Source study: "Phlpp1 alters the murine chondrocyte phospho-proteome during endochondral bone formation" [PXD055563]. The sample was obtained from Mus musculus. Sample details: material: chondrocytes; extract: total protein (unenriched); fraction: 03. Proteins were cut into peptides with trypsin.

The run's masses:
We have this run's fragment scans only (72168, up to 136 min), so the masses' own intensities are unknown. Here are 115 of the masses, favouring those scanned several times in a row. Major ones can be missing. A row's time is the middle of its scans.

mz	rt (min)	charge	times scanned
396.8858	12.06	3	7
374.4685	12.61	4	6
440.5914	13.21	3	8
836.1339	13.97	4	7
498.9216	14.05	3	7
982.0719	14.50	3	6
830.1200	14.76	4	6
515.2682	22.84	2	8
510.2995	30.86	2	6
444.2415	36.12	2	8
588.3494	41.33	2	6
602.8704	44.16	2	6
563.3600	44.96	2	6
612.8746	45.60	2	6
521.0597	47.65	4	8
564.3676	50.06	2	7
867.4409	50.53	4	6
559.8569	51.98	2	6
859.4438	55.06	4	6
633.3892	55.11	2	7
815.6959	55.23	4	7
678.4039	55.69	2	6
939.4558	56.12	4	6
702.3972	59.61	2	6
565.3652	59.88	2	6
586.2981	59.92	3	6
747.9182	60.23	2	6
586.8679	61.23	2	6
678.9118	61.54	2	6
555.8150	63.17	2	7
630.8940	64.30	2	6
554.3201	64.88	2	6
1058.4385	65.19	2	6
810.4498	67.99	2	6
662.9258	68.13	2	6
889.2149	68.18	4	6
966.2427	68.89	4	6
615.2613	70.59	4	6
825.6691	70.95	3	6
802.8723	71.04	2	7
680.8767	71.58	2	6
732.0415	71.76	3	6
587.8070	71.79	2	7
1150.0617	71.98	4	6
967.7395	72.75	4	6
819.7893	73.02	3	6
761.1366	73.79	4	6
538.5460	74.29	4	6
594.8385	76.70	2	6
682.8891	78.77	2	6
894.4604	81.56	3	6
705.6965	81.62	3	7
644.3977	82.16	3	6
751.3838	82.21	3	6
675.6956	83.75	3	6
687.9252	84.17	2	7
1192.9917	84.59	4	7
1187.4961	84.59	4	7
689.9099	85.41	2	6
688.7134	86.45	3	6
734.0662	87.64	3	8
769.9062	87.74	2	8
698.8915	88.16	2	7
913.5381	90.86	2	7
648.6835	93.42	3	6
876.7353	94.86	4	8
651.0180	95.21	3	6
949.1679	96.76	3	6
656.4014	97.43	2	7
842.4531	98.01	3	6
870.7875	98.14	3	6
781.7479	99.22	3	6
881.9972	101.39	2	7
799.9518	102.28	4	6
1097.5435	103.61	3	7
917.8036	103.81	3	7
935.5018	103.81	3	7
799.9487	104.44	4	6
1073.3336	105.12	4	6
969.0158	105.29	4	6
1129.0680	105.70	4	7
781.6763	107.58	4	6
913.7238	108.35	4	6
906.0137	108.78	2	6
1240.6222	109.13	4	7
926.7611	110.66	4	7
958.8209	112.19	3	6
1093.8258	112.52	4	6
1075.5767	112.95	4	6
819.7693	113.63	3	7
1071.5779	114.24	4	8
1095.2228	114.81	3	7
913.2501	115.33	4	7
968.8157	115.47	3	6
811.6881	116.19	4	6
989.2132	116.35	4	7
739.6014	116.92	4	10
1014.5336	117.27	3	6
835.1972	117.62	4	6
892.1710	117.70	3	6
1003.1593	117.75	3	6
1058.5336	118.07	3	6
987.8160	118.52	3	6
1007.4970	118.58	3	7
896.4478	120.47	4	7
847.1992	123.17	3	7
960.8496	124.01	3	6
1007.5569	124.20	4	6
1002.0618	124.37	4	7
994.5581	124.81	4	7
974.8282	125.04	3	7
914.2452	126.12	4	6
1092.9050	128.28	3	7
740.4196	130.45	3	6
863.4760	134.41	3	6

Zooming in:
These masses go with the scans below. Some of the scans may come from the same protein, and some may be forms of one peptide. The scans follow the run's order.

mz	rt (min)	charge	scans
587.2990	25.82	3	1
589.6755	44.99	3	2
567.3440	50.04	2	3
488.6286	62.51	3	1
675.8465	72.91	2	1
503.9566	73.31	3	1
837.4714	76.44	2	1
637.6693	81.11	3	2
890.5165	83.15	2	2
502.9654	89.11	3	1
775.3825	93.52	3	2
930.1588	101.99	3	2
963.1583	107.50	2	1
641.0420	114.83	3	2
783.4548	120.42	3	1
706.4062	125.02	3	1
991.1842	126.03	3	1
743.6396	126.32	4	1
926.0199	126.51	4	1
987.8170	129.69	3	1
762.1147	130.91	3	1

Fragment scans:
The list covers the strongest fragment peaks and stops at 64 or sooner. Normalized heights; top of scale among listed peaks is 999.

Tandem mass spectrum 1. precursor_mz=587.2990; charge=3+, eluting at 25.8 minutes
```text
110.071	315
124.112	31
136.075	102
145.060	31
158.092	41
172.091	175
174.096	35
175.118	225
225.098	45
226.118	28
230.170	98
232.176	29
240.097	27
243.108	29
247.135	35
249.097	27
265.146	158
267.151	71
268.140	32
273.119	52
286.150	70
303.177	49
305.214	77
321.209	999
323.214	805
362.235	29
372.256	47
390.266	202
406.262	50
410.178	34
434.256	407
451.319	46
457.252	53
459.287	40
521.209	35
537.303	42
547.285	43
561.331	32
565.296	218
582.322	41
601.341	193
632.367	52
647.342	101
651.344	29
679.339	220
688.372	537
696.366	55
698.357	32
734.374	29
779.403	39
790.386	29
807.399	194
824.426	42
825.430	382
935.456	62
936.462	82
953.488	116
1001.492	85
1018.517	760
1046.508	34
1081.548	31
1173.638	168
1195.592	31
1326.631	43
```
Peak annotations:
110.071,immonium H
145.060,SG internal
158.092,y1-NH3
175.118,y1
225.098,HS internal
243.108,NQ internal
273.119,SGQ internal
286.150,y2-NH3
303.177,y2
305.214,intact tag
406.262,a1
410.178,QHSG internal
434.256,b1
537.303,a2
547.285,b2-H2O
565.296,b2
601.341,y5
651.344,a3
679.339,b3
688.372,y6
779.403,a4
807.399,b4
825.430,y7
935.456,b5
936.462,y8-NH3
953.488,y8
1081.548,y9
1195.592,y10
1326.631,y11
Top hit: [TMTpro]-EMNQQHSGQIQR (firm)
Source protein: DNA excision repair protein ERCC-5 (Ercc5, P35689)

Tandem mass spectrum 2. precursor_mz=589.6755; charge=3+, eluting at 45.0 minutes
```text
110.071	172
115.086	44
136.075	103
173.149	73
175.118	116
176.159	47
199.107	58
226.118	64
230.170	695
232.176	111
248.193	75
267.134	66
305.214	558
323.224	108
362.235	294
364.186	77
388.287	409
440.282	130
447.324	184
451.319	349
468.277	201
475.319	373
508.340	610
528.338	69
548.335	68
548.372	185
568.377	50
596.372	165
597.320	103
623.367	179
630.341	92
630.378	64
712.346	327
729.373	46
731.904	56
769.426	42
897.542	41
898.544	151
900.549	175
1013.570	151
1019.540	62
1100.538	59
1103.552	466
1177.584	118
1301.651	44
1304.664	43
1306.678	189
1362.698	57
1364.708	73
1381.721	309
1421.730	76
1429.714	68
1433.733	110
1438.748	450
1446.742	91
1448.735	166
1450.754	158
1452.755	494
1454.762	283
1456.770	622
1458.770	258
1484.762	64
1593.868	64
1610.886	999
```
Peak annotations:
136.075,immonium Y
305.214,intact tag
440.282,a1
451.319,y1
468.277,b1
508.340,y2
528.338,y4²⁺
597.320,b2
623.367,y3
630.341,b5²⁺
712.346,b3
Top hit: [TMTpro]-YEDK[TMTpro]DGK[TMTpro] (firm)
Source protein: Aflatoxin B1 aldehyde reductase member 2 (Akr7a2, Q8CG76)

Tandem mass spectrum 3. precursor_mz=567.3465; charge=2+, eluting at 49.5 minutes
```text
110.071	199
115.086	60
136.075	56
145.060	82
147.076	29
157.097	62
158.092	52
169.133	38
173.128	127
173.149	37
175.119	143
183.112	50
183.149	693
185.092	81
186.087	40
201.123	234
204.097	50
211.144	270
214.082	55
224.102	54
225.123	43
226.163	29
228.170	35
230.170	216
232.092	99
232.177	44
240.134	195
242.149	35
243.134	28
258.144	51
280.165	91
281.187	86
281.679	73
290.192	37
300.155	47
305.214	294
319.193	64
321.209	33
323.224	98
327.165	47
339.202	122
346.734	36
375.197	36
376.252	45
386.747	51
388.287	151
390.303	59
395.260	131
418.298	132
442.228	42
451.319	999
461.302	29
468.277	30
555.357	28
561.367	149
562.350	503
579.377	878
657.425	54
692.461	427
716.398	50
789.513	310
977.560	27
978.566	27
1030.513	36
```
Peak annotations:
145.060,SG internal
157.097,SP-CO internal
173.128,a2
183.112,b2-H2O
183.149,PL-CO internal
185.092,SP internal
201.123,b2
211.144,PL internal
214.082,SGS-H2O internal
232.092,SGS internal
240.134,b3-H2O
242.149,LQ internal
258.144,b3
305.214,intact tag
327.165,b4-H2O
339.202,PLQ internal
386.747,y4-NH3²⁺
395.260,y4²⁺
442.228,b5
451.319,y1
561.367,y2-H2O
562.350,y2-NH3
579.377,y2
692.461,y3
789.513,y4
Top hit: ISGSPLQK[TMTpro] (firm)
Source protein: U3 small nucleolar ribonucleoprotein protein MPP10 (Mphosph10, Q810V0)

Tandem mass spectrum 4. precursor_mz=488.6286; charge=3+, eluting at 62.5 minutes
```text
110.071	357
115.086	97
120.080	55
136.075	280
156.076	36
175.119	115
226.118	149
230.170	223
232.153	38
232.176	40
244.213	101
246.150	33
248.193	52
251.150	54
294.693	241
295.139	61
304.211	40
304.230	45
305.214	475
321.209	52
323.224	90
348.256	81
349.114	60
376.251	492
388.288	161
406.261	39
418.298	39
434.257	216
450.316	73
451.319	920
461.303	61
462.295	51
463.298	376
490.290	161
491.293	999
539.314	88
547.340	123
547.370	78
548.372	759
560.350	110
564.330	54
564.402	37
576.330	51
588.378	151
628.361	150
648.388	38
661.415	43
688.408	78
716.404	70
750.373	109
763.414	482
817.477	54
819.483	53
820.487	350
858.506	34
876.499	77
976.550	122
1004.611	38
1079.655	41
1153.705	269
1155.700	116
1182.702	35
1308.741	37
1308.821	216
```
Peak annotations:
110.071,immonium H
294.693,y2²⁺
305.214,intact tag
406.261,a1
434.257,b1
451.319,y1
547.340,b2
588.378,y2
648.388,b3
763.414,b4
876.499,b5
Top hit: [TMTpro]-ELTDLHK[TMTpro] (firm)
Source protein: TATA element modulatory factor (Tmf1, B9EKI3)

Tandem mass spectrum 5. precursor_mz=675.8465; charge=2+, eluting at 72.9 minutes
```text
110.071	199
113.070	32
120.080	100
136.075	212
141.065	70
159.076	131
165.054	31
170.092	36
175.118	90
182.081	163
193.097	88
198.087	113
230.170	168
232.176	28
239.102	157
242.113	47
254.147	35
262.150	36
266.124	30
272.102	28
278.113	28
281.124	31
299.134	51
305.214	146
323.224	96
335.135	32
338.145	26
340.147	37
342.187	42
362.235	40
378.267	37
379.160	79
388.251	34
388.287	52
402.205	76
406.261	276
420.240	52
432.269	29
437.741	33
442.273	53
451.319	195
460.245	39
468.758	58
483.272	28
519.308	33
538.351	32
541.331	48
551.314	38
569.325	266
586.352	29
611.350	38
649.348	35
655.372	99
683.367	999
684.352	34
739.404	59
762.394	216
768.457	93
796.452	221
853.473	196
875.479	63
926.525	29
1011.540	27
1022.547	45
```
Peak annotations:
136.075,immonium Y
141.065,GT-H2O internal
159.076,GT internal
182.081,y1
239.102,y2
278.113,YN internal
305.214,intact tag
340.147,y3
378.267,a1
379.160,y4-H2O
406.261,b1
541.331,a2
551.314,b2-H2O
569.325,b2
655.372,a3
683.367,b3
768.457,a4
796.452,b4
853.473,b5
1011.540,b7
Top hit: [TMTpro]-TYNLGTGTGY (firm)
Source protein: UDP-glucose 4-epimerase (Gale, Q8R059)

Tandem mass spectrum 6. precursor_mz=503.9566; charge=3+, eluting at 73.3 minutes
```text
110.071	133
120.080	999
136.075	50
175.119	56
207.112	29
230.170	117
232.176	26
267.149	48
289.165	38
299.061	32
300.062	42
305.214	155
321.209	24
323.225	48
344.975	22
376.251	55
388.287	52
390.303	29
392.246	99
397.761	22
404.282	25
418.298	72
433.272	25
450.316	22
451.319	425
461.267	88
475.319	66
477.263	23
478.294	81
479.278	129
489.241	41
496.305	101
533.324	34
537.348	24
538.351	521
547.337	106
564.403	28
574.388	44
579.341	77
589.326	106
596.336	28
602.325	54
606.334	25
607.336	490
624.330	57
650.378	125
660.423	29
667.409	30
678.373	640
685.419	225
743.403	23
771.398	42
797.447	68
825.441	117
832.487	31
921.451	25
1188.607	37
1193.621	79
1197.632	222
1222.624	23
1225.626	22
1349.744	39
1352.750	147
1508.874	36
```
Peak annotations:
120.080,immonium F
305.214,intact tag
392.246,b1
451.319,y1
461.267,b2-H2O
479.278,b2
538.351,y2
579.341,a3
589.326,b3-H2O
607.336,b3
650.378,a4
667.409,y3-H2O
678.373,b4
685.419,y3
797.447,a5
825.441,b5
832.487,y4
Top hit: [TMTpro]-SSQAFFSK[TMTpro] (firm)
Source protein: U3 small nucleolar ribonucleoprotein protein MPP10 (Mphosph10, Q810V0)

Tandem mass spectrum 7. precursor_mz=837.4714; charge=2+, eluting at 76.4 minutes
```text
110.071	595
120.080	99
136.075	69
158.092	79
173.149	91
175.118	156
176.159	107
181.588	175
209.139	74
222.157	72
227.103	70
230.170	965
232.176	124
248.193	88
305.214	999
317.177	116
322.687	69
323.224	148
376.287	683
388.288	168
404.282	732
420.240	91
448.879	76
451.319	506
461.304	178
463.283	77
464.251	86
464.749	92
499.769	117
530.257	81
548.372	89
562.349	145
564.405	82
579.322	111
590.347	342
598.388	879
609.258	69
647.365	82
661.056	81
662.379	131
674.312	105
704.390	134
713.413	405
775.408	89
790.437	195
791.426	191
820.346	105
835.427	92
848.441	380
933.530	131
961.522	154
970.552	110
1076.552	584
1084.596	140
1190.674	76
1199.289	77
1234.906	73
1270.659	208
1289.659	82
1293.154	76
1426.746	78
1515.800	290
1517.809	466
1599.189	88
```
Peak annotations:
120.080,immonium F
305.214,intact tag
376.287,a1
404.282,b1
451.319,y1
461.304,b2
562.349,a3
590.347,b3
598.388,y2
647.365,b4
704.390,b5
713.413,y3
791.426,b6
848.441,b7
933.530,a8
961.522,b8
970.552,y6
1076.552,b9
1084.596,y8
1270.659,y10
Top hit: [TMTpro]-VGEGGSGIDFK[TMTpro] (firm)
Source protein: E3 ubiquitin-protein ligase HUWE1 (Huwe1, Q7TMY8)

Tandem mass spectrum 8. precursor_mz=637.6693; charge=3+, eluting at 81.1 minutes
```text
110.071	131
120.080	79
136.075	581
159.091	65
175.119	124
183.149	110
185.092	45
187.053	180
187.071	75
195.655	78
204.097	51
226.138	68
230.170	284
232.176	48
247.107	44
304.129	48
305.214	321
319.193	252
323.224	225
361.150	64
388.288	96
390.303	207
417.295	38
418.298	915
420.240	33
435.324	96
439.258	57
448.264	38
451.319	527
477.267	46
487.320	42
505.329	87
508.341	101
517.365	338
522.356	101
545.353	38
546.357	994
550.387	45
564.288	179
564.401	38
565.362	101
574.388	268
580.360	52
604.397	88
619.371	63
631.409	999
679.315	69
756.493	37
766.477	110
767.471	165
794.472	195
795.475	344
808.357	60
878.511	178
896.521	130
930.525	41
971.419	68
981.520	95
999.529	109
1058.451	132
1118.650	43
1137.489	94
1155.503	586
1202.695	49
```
Peak annotations:
120.080,immonium F
136.075,immonium Y
175.119,y1
305.214,intact tag
390.303,a1
418.298,b1
546.357,b2
564.288,y4
679.315,y5
756.493,b4
808.357,y6
971.419,y7
1058.451,y8
1137.489,y9-H2O
1155.503,y9
Top hit: [TMTpro]-IQPLPSYEDQNFR (firm)
Source protein: Hydroxylysine kinase (Hykk, Q5U5V2)

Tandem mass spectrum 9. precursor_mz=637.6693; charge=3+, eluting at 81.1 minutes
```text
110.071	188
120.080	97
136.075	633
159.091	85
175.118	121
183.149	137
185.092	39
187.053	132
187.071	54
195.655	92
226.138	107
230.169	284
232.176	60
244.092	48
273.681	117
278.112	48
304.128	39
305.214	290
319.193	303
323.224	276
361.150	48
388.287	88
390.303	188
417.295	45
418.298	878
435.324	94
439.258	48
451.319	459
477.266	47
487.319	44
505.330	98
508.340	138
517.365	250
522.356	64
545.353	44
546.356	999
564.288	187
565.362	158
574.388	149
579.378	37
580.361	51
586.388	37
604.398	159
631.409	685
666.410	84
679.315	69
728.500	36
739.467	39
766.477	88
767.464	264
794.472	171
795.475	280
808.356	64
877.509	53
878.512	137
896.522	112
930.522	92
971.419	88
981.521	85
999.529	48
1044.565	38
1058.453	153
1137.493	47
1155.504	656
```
Same precursor as scan 8 and at about the same time. Shared peaks include that scan's b2, y1, y4, y5, y6, y7, y8 and y9.
Peak annotations:
120.080,immonium F
136.075,immonium Y
175.118,y1
305.214,intact tag
390.303,a1
418.298,b1
546.356,b2
564.288,y4
679.315,y5
739.467,b4-NH3
808.356,y6
971.419,y7
1058.453,y8
1137.493,y9-H2O
1155.504,y9
Top hit: [TMTpro]-IQPLPSYEDQNFR (firm)
Source protein: Hydroxylysine kinase (Hykk, Q5U5V2)

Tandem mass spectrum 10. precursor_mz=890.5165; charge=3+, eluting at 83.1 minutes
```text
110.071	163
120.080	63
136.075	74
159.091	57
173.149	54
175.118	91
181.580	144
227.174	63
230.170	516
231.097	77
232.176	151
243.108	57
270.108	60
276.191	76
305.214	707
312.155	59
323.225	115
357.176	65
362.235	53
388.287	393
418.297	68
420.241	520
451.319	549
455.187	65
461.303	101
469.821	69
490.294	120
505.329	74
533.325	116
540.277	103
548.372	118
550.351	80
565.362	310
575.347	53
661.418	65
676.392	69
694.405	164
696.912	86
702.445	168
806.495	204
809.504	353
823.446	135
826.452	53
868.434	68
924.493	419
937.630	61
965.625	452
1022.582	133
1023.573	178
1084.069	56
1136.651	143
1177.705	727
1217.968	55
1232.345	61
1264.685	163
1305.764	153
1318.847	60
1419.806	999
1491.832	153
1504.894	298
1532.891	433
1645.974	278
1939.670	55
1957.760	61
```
Peak annotations:
227.174,IL internal
231.097,TE internal
243.108,GAN internal
270.108,PN[Deamidated]G internal
305.214,intact tag
420.241,b1
451.319,y1
455.187,PN[Deamidated]GAN internal
505.329,a2
533.325,b2
565.362,y2
676.392,y3-H2O
694.405,y3
823.446,y4
924.493,y5
937.630,a3
965.625,b3
1136.651,y7
1177.705,b5
1305.764,b7
1419.806,b8
1491.832,y11
1504.894,a9
1532.891,b9
1645.974,b10
Top hit: [TMTpro]-DLK[TMTpro]PN[Deamidated]GANILVTEENK[TMTpro] picked at isotope +1 (good)
Source protein: E3 ubiquitin-protein ligase HUWE1 (Huwe1, Q7TMY8)

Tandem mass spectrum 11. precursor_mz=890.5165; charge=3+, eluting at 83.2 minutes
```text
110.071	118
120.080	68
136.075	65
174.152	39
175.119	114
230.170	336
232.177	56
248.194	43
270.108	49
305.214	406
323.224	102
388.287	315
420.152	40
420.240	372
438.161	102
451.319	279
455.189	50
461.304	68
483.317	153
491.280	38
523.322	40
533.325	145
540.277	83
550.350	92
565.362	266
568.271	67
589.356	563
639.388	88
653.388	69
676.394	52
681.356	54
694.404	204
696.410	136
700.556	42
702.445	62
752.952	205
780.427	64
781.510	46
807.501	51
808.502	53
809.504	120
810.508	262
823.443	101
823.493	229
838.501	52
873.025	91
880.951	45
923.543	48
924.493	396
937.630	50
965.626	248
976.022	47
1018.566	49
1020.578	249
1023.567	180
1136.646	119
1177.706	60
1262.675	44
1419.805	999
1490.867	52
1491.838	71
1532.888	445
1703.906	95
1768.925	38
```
Peak annotations:
270.108,PN[Deamidated]G internal
305.214,intact tag
420.240,b1
451.319,y1
455.189,PN[Deamidated]GAN internal
483.317,b3²⁺
533.325,b2
565.362,y2
568.271,PN[Deamidated]GANI internal
589.356,b5²⁺
653.388,b7²⁺
676.394,y3-H2O
694.404,y3
823.443,y4
823.493,b10²⁺
873.025,b11²⁺
923.543,b12²⁺
924.493,y5
937.630,a3
965.626,b3
1023.567,y6
1136.646,y7
1177.706,b5
1419.805,b8
1491.838,y11
1532.888,b9
1703.906,y13
Top hit: [TMTpro]-DLK[TMTpro]PN[Deamidated]GANILVTEENK[TMTpro] picked at isotope +1 (good)
Source protein: E3 ubiquitin-protein ligase HUWE1 (Huwe1, Q7TMY8)

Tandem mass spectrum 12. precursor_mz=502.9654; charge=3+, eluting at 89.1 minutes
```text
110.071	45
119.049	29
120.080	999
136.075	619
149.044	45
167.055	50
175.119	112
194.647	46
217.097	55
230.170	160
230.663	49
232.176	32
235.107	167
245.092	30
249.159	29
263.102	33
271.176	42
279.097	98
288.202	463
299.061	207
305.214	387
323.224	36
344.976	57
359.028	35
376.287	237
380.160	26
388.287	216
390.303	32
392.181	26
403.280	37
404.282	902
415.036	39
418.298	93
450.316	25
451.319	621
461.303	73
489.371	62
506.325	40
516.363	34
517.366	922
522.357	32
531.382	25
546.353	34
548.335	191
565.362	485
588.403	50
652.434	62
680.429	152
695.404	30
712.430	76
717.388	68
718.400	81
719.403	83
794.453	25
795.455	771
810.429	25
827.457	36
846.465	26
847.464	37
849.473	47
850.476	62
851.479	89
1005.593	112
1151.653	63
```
Peak annotations:
120.080,immonium F
136.075,immonium Y
235.107,DF-CO internal
263.102,DF internal
279.097,YD internal
305.214,intact tag
376.287,a1
392.181,LYD internal
404.282,b1
451.319,y1
489.371,a2
517.366,b2
548.335,y2-NH3
565.362,y2
652.434,a3
680.429,b3
695.404,y3-NH3
712.430,y3
795.455,b4
810.429,y4-NH3
827.457,y4
Top hit: [TMTpro]-VLYDFNK[TMTpro] (firm)
Source protein: U3 small nucleolar ribonucleoprotein protein MPP10 (Mphosph10, Q810V0)

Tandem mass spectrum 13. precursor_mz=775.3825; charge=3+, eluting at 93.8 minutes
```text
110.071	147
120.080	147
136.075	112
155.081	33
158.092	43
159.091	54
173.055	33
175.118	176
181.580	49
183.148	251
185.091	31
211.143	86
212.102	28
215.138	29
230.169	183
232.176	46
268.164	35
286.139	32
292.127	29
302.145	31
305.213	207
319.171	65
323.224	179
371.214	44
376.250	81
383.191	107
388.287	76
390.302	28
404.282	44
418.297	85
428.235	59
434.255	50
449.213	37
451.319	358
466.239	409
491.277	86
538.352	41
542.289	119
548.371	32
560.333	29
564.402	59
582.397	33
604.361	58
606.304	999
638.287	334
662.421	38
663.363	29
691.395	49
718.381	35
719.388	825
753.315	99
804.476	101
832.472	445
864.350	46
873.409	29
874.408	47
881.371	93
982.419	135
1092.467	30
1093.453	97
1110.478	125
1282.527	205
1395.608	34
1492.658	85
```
Peak annotations:
120.080,immonium F
158.092,y1-NH3
173.055,GD internal
175.118,y1
183.148,LP-CO internal
211.143,LP internal
268.164,PLG internal
286.139,LGD internal
292.127,FGS internal
302.145,y3-NH3
305.213,intact tag
319.171,y3
376.250,b1
383.191,PLGD internal
449.213,y4-NH3
466.239,y4
491.277,b2
606.304,b3
638.287,y6
691.395,a4
719.388,b4
753.315,y7
804.476,a5
832.472,b5
864.350,y8-NH3
881.371,y8
982.419,y9
1092.467,y10-H2O
1093.453,y10-NH3
1110.478,y10
1282.527,y12
1395.608,y13
1492.658,y14
Top hit: [TMTpro]-ADDLLPLGDQTQDGDFGSR (firm)
Source protein: U4/U6.U5 tri-snRNP-associated protein 1 (Sart1, Q9Z315)

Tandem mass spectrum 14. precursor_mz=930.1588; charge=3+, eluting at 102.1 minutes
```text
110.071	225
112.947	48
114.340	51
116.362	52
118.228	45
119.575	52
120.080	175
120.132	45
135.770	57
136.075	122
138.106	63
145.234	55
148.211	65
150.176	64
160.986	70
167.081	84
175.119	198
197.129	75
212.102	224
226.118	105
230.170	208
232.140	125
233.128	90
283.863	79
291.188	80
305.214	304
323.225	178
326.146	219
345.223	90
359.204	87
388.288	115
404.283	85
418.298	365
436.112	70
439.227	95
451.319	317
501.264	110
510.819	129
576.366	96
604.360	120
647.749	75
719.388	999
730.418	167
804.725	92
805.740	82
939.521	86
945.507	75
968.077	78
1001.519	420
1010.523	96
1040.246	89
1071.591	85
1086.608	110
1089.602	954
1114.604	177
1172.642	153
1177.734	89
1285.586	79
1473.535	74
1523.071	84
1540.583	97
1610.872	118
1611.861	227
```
Peak annotations:
136.075,immonium Y
175.119,y1
212.102,PN internal
226.118,PQ internal
232.140,y2
305.214,intact tag
326.146,PNN internal
345.223,y3
418.298,b1
439.227,IPNN internal
576.366,a3
604.360,b3
719.388,b4
730.418,y7
1001.519,b7
1071.591,y10-H2O
1086.608,a8
1089.602,y10
1114.604,b8
1172.642,y11-CH4SO
Top hit: [TMTpro]-IGEDPQGIPNNLM[Oxidation]PYVSQVAIGR (good)
Source protein: UDP-glucose 4-epimerase (Gale, Q8R059)

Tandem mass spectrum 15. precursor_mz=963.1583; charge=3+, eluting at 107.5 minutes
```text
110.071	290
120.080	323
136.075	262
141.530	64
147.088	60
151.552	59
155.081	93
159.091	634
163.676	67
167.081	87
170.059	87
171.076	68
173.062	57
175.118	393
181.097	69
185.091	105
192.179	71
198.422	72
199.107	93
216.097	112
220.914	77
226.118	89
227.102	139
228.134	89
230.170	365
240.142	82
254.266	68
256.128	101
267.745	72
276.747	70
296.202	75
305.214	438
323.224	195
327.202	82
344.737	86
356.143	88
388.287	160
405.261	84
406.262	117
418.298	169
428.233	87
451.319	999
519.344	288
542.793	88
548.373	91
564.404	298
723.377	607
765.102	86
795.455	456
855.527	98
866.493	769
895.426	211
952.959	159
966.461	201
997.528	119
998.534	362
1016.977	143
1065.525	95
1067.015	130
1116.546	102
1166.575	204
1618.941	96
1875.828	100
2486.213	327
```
Peak annotations:
120.080,immonium F
136.075,immonium Y
305.214,intact tag
356.143,PEE internal
406.262,b1
451.319,y1
519.344,b2
564.404,y2
795.455,b4
855.527,y4
866.493,b5
997.528,b6
998.534,b6 iso1
Top hit: [TMTpro]-TLFEAMPEESNDFSQYQLK[TMTpro] picked at isotope +2 (good)
Source protein: DNA excision repair protein ERCC-5 (Ercc5, P35689)

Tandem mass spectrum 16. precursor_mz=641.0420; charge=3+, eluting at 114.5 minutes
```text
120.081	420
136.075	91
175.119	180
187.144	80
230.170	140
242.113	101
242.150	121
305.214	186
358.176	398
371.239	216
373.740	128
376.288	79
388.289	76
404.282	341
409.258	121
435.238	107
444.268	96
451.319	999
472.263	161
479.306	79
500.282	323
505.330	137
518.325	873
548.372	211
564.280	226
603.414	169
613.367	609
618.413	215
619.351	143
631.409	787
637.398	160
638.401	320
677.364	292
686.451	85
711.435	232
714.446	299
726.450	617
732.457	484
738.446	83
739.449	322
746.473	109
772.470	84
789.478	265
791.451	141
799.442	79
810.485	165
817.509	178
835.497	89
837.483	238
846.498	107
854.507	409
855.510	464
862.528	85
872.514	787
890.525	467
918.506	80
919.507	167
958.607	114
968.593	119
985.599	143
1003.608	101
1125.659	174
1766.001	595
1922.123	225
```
Peak annotations:
175.119,y1
305.214,intact tag
371.239,y3-CH4SO
376.288,a1
404.282,b1
435.238,y3
500.282,y4-CH4SO
518.325,b2
564.280,y4
603.414,a3
613.367,y5-CH4SO
631.409,b3
677.364,y5
714.446,b4-H2O
726.450,y6-CH4SO
732.457,b4
789.478,b5
854.507,y7-CH4SO
862.528,a6
872.514,b6-H2O
890.525,b6
918.506,y7
985.599,b7-H2O
1003.608,b7
1125.659,y10-CH4SO
Top hit: [TMTpro]-VNLTGTIQLLEIM[Oxidation]R (firm)
Source protein: UDP-glucose 4-epimerase (Gale, Q8R059)

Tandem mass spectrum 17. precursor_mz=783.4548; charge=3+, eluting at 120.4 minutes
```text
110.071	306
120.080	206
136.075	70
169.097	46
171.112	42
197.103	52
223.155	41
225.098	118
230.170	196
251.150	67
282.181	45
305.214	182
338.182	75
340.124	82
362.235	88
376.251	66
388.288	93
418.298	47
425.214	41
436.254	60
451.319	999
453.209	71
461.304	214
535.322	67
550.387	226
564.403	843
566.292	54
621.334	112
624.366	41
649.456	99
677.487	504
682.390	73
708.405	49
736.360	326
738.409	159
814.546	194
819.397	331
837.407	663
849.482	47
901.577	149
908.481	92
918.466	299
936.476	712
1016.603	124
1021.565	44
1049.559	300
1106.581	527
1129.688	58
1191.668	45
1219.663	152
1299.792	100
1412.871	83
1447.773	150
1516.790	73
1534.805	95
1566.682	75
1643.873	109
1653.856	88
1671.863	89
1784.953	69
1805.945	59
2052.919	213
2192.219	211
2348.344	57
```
Peak annotations:
110.071,immonium H
171.112,LG internal
197.103,SH-CO internal
223.155,HL-CO internal
225.098,SH internal
251.150,HL internal
305.214,intact tag
338.182,SHL internal
340.124,DSH internal
362.235,b1
451.319,y1
453.209,LDSH internal
461.304,b2
564.403,y2
621.334,b3
677.487,y3
736.360,b4
814.546,y4
819.397,b5-H2O
837.407,b5
901.577,y5
908.481,a6
918.466,b6-H2O
936.476,b6
1016.603,y6
1021.565,a7
1049.559,b7
1106.581,b8
1129.688,y7
1191.668,a9
1219.663,b9
1299.792,y9
1412.871,y10
1447.773,b11
1516.790,b12-H2O
1534.805,b12
1643.873,a13
1653.856,b13-H2O
1671.863,b13
1784.953,b14
2348.344,precursor
Top hit: [TMTpro]-GVC[Carbamidomethyl]DTVLGLLDSHLIK[TMTpro] (firm)
Source protein: 14-3-3 protein sigma (Sfn, O70456)

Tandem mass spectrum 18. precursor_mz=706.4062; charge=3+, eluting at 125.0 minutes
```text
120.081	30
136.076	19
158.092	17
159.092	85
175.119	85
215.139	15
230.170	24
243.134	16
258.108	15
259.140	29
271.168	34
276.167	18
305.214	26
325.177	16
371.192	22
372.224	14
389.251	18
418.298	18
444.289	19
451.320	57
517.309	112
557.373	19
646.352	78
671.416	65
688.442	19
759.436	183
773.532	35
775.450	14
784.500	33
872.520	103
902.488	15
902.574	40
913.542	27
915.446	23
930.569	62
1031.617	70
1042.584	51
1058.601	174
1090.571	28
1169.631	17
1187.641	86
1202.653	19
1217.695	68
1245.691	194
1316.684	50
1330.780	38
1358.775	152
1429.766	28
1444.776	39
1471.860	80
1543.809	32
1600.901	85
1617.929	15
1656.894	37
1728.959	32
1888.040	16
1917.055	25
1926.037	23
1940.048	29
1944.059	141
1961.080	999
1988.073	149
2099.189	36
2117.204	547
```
Peak annotations:
158.092,y1-NH3
159.092,immonium W
175.119,y1
215.139,LT internal
243.134,LE internal
258.108,EQ internal
259.140,y2-NH3
276.167,y2
305.214,intact tag
371.192,LEQ internal
372.224,y3-NH3
389.251,y3
517.309,y4
557.373,b2-NH3
646.352,y5
671.416,b3-NH3
688.442,b3
759.436,y6
784.500,b4-NH3
872.520,y7
902.574,a5
913.542,b5-NH3
930.569,b5
1042.584,b6-NH3
1058.601,y8
1169.631,y9-H2O
1187.641,y9
1217.695,a7
1245.691,b7
1316.684,y10
1330.780,a8
1358.775,b8
1429.766,y11
1471.860,b9
1543.809,y12
1600.901,b10
1656.894,y13
1728.959,b11
2117.204,precursor
Top hit: [TMTpro]-RLNLEEWILEQLTR (firm)
Source protein: Protein phosphatase 1 regulatory subunit 14B (Ppp1r14b, Q62084)

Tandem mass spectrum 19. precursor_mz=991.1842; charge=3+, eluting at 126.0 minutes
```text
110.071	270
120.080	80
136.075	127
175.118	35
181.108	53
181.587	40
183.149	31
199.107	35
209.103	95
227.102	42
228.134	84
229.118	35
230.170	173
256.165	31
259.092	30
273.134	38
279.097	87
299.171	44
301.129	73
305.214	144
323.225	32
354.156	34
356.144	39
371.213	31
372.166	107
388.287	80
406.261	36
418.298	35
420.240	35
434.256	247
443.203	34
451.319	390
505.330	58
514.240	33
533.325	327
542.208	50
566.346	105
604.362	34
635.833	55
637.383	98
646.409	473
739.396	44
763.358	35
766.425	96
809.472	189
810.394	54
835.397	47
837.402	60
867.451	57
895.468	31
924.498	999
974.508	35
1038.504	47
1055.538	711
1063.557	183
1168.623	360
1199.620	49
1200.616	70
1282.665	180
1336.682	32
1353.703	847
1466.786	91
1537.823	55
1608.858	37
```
Peak annotations:
110.071,immonium H
136.075,immonium Y
181.108,HA-CO internal
199.107,PE-CO internal
209.103,HA internal
227.102,PE internal
228.134,LN internal
256.165,ALA internal
259.092,EE internal
273.134,YH-CO internal
279.097,YD internal
299.171,LNA internal
301.129,YH internal
305.214,intact tag
356.144,PEE internal
372.166,AYH internal
406.261,a1
434.256,b1
443.203,AAYH internal
451.319,y1
505.330,a2
533.325,b2
542.208,PEEAD internal
566.346,y2
637.383,y3
646.409,b3
766.425,y4
809.472,b4
895.468,y5
924.498,b5
974.508,y6-H2O
1055.538,b6
1063.557,y7
1168.623,b7
1200.616,y8
1282.665,b8
1336.682,b9-NH3
1353.703,b9
1466.786,b10
1537.823,b11
1608.858,b12
Top hit: [TMTpro]-EVIYDMLNALAAYHAPEEADK[TMTpro] (firm)
Source protein: E3 ubiquitin-protein ligase HUWE1 (Huwe1, Q7TMY8)

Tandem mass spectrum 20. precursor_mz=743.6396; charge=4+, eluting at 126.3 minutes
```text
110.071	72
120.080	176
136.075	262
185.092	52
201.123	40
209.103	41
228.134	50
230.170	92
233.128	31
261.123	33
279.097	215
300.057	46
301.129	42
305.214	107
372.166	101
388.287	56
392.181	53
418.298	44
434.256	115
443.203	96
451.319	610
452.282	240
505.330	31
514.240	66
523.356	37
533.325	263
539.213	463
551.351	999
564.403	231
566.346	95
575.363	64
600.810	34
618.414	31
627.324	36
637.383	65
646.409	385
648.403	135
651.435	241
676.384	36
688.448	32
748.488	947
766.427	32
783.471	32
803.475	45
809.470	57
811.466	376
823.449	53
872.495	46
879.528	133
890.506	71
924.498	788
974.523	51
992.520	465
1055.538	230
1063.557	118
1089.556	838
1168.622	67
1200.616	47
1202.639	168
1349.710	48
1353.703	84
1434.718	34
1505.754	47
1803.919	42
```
Same neutral mass as scan 19, at another charge and at about the same time. Recurring here: scan 19's b7, b9, y1, y2, y3, y4, y7 and y8.
Peak annotations:
110.071,immonium H
136.075,immonium Y
305.214,intact tag
372.166,AYH internal
392.181,IYD internal
434.256,b1
443.203,AAYH internal
451.319,y1
505.330,a2
533.325,b2
566.346,y2
600.810,y8²⁺
618.414,a3
637.383,y3
646.409,b3
766.427,y4
809.470,b4
924.498,b5
992.520,y6
1055.538,b6
1063.557,y7
1168.622,b7
1200.616,y8
1353.703,b9
1434.718,y10
1505.754,y11
1803.919,y14
Top hit: [TMTpro]-EVIYDMLNALAAYHAPEEADK[TMTpro] (firm)
Source protein: E3 ubiquitin-protein ligase HUWE1 (Huwe1, Q7TMY8)
Looks chimeric with: [TMTpro]-FVPYYDLFMPSLK[TMTpro] (3+, m/z 743.42): b2 551.351, y2 564.403, b3 648.403, y3 651.435, y4 748.488, b4 811.466, y5 879.528, b5 974.523, b6 1089.556, b7 1202.639, b8 1349.710

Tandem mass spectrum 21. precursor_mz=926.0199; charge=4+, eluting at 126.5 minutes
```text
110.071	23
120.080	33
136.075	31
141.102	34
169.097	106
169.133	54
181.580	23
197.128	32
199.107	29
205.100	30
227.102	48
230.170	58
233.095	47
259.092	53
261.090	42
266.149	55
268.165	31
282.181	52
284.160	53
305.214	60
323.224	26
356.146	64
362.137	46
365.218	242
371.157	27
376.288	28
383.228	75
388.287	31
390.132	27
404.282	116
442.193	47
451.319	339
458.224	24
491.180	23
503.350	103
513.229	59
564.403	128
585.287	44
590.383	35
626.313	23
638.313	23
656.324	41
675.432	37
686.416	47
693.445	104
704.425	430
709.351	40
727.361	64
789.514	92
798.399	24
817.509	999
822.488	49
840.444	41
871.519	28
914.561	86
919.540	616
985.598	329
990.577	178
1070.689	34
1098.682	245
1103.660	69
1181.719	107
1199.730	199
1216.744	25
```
Peak annotations:
141.102,PA-CO internal
169.097,PA internal
169.133,PV-CO internal
197.128,PV internal
199.107,PE-CO internal
205.100,TM-CO internal
227.102,PE internal
233.095,TM internal
259.092,EE internal
261.090,ME internal
266.149,PVS-H2O internal
268.165,VAP internal
282.181,LPA internal
284.160,PVS internal
305.214,intact tag
356.146,PEE internal
362.137,TME internal
376.288,a1
383.228,PAIT internal
390.132,MEE internal
404.282,b1
451.319,y1
491.180,TMEE internal
503.350,b2
564.403,y2
585.287,PVSVSD internal
590.383,b3
675.432,y3-H2O
686.416,b4-H2O
693.445,y3
704.425,b4
789.514,a5
817.509,b5
822.488,y4
914.561,b6
919.540,y5
985.598,b7
990.577,y6
1070.689,a8
1098.682,b8
1103.660,y7
1181.719,b9-H2O
1199.730,b9
1216.744,y8
Top hit: [TMTpro]-VVSNLPAITMEEVAPVSVSDAALLAPEEIK[TMTpro] (firm)
Source protein: U3 small nucleolar ribonucleoprotein protein MPP10 (Mphosph10, Q810V0)

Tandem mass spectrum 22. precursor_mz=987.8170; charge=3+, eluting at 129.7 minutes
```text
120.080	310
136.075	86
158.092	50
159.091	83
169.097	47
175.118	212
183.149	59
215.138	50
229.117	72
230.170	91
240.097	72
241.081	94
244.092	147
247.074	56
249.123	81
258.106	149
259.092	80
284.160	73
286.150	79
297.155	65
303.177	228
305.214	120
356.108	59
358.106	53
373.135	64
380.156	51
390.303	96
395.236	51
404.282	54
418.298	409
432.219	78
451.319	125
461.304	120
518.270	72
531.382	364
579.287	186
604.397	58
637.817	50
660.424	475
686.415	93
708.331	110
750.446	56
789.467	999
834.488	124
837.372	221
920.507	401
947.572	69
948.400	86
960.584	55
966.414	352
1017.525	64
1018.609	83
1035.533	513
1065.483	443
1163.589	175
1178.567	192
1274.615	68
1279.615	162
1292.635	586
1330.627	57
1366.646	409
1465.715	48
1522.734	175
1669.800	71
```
Peak annotations:
120.080,immonium F
158.092,y1-NH3
175.118,y1
215.138,TL internal
229.117,VE internal
240.097,QE-H2O internal
241.081,EE-H2O internal
244.092,DQ internal
247.074,MD internal
258.106,QE internal
259.092,EE internal
286.150,y2-NH3
303.177,y2
305.214,intact tag
373.135,DQE internal
390.303,a1
418.298,b1
432.219,y3
531.382,b2
579.287,y4
660.424,b3
708.331,y5
789.467,b4
837.372,y6
920.507,b5
948.400,y7-H2O
966.414,y7
1017.525,b6-H2O
1035.533,b6
1065.483,y8
1163.589,b7
1178.567,y9
1274.615,b8-H2O
1279.615,y10
1292.635,b8
1366.646,y11
1465.715,y12
1522.734,y13
1669.800,y14
Top hit: [TMTpro]-LLEEMDQEFGVSTLVEEEFEQR (firm)
Source protein: U4/U6.U5 tri-snRNP-associated protein 1 (Sart1, Q9Z315)

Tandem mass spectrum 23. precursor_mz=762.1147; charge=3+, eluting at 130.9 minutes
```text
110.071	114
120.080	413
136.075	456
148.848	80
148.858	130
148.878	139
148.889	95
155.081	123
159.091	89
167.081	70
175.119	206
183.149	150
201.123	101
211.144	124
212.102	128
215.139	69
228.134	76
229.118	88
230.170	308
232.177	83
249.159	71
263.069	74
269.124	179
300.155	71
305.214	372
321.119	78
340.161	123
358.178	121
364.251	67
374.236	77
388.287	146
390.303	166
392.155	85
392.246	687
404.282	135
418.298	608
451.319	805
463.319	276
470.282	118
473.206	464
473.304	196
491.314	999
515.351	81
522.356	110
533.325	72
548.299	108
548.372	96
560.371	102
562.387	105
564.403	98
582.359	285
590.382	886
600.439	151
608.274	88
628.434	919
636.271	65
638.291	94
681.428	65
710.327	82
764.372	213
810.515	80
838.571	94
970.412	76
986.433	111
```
Peak annotations:
136.075,immonium Y
305.214,intact tag
358.178,PLM[Oxidation] internal
390.303,a1
418.298,b1
451.319,y1
473.206,PLM[Oxidation]D internal
515.351,b2
582.359,y2
600.439,a3
628.434,b3
636.271,PLM[Oxidation]DY internal
681.428,y3
838.571,b5
Top hit: [TMTpro]-IPIPLM[Oxidation]DYILNVMK[TMTpro] (firm)
Source protein: E3 ubiquitin-protein ligase HUWE1 (Huwe1, Q7TMY8)

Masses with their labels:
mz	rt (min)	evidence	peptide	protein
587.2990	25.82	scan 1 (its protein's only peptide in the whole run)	[TMTpro]-EMNQQHSGQIQR	Ercc5 (rests on one peptide)
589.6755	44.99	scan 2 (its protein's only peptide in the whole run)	[TMTpro]-YEDK[TMTpro]DGK[TMTpro]	Akr7a2 (rests on one peptide)
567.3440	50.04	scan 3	ISGSPLQK[TMTpro]	Mphosph10
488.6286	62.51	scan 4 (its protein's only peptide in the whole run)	[TMTpro]-ELTDLHK[TMTpro]	Tmf1 (rests on one peptide)
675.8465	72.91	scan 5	[TMTpro]-TYNLGTGTGY	Gale
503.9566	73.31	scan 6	[TMTpro]-SSQAFFSK[TMTpro]	Mphosph10
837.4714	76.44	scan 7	[TMTpro]-VGEGGSGIDFK[TMTpro]	Huwe1
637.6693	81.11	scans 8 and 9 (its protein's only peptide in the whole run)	[TMTpro]-IQPLPSYEDQNFR	Hykk (rests on one peptide)
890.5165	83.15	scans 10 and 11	[TMTpro]-DLK[TMTpro]PN[Deamidated]GANILVTEENK[TMTpro] picked at isotope +1	Huwe1
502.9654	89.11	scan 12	[TMTpro]-VLYDFNK[TMTpro]	Mphosph10
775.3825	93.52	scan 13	[TMTpro]-ADDLLPLGDQTQDGDFGSR	Sart1
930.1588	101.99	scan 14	[TMTpro]-IGEDPQGIPNNLM[Oxidation]PYVSQVAIGR	Gale
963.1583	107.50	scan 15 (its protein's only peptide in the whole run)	[TMTpro]-TLFEAMPEESNDFSQYQLK[TMTpro] picked at isotope +2	Ercc5 (rests on one peptide)
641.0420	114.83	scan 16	[TMTpro]-VNLTGTIQLLEIM[Oxidation]R	Gale
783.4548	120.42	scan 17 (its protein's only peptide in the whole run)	[TMTpro]-GVC[Carbamidomethyl]DTVLGLLDSHLIK[TMTpro]	Sfn (rests on one peptide)
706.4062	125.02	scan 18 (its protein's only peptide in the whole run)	[TMTpro]-RLNLEEWILEQLTR	Ppp1r14b (rests on one peptide)
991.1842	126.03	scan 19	[TMTpro]-EVIYDMLNALAAYHAPEEADK[TMTpro]	Huwe1
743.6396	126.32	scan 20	[TMTpro]-EVIYDMLNALAAYHAPEEADK[TMTpro]	Huwe1
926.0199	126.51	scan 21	[TMTpro]-VVSNLPAITMEEVAPVSVSDAALLAPEEIK[TMTpro]	Mphosph10
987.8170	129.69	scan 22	[TMTpro]-LLEEMDQEFGVSTLVEEEFEQR	Sart1
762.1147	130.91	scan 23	[TMTpro]-IPIPLM[Oxidation]DYILNVMK[TMTpro]	Huwe1

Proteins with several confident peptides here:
- Scans 1 and 15: 2 peptides of DNA excision repair protein ERCC-5 (Ercc5, P35689). These scans cover residues 217-235 and 253-264 of its 1170 residues.
- Scans 3, 6, 12 and 21: 4 peptides of U3 small nucleolar ribonucleoprotein protein MPP10 (Mphosph10, Q810V0). These scans cover residues 45-51, 58-65, 527-556 and 642-649 of its 681 residues.
- Scans 5, 14 and 16: 3 peptides of UDP-glucose 4-epimerase (Gale, Q8R059). These scans cover residues 106-119, 196-218 and 265-274 of its 347 residues.
- Scans 7, 10, 11, 19, 20 and 23: 4 peptides of E3 ubiquitin-protein ligase HUWE1 (Huwe1, Q7TMY8). These scans cover residues 762-775, 1944-1964, 3561-3571 and 4191-4206 of its 4377 residues.
- Scans 13 and 22: 2 peptides of U4/U6.U5 tri-snRNP-associated protein 1 (Sart1, Q9Z315). These scans cover residues 223-244 and 420-438 of its 806 residues.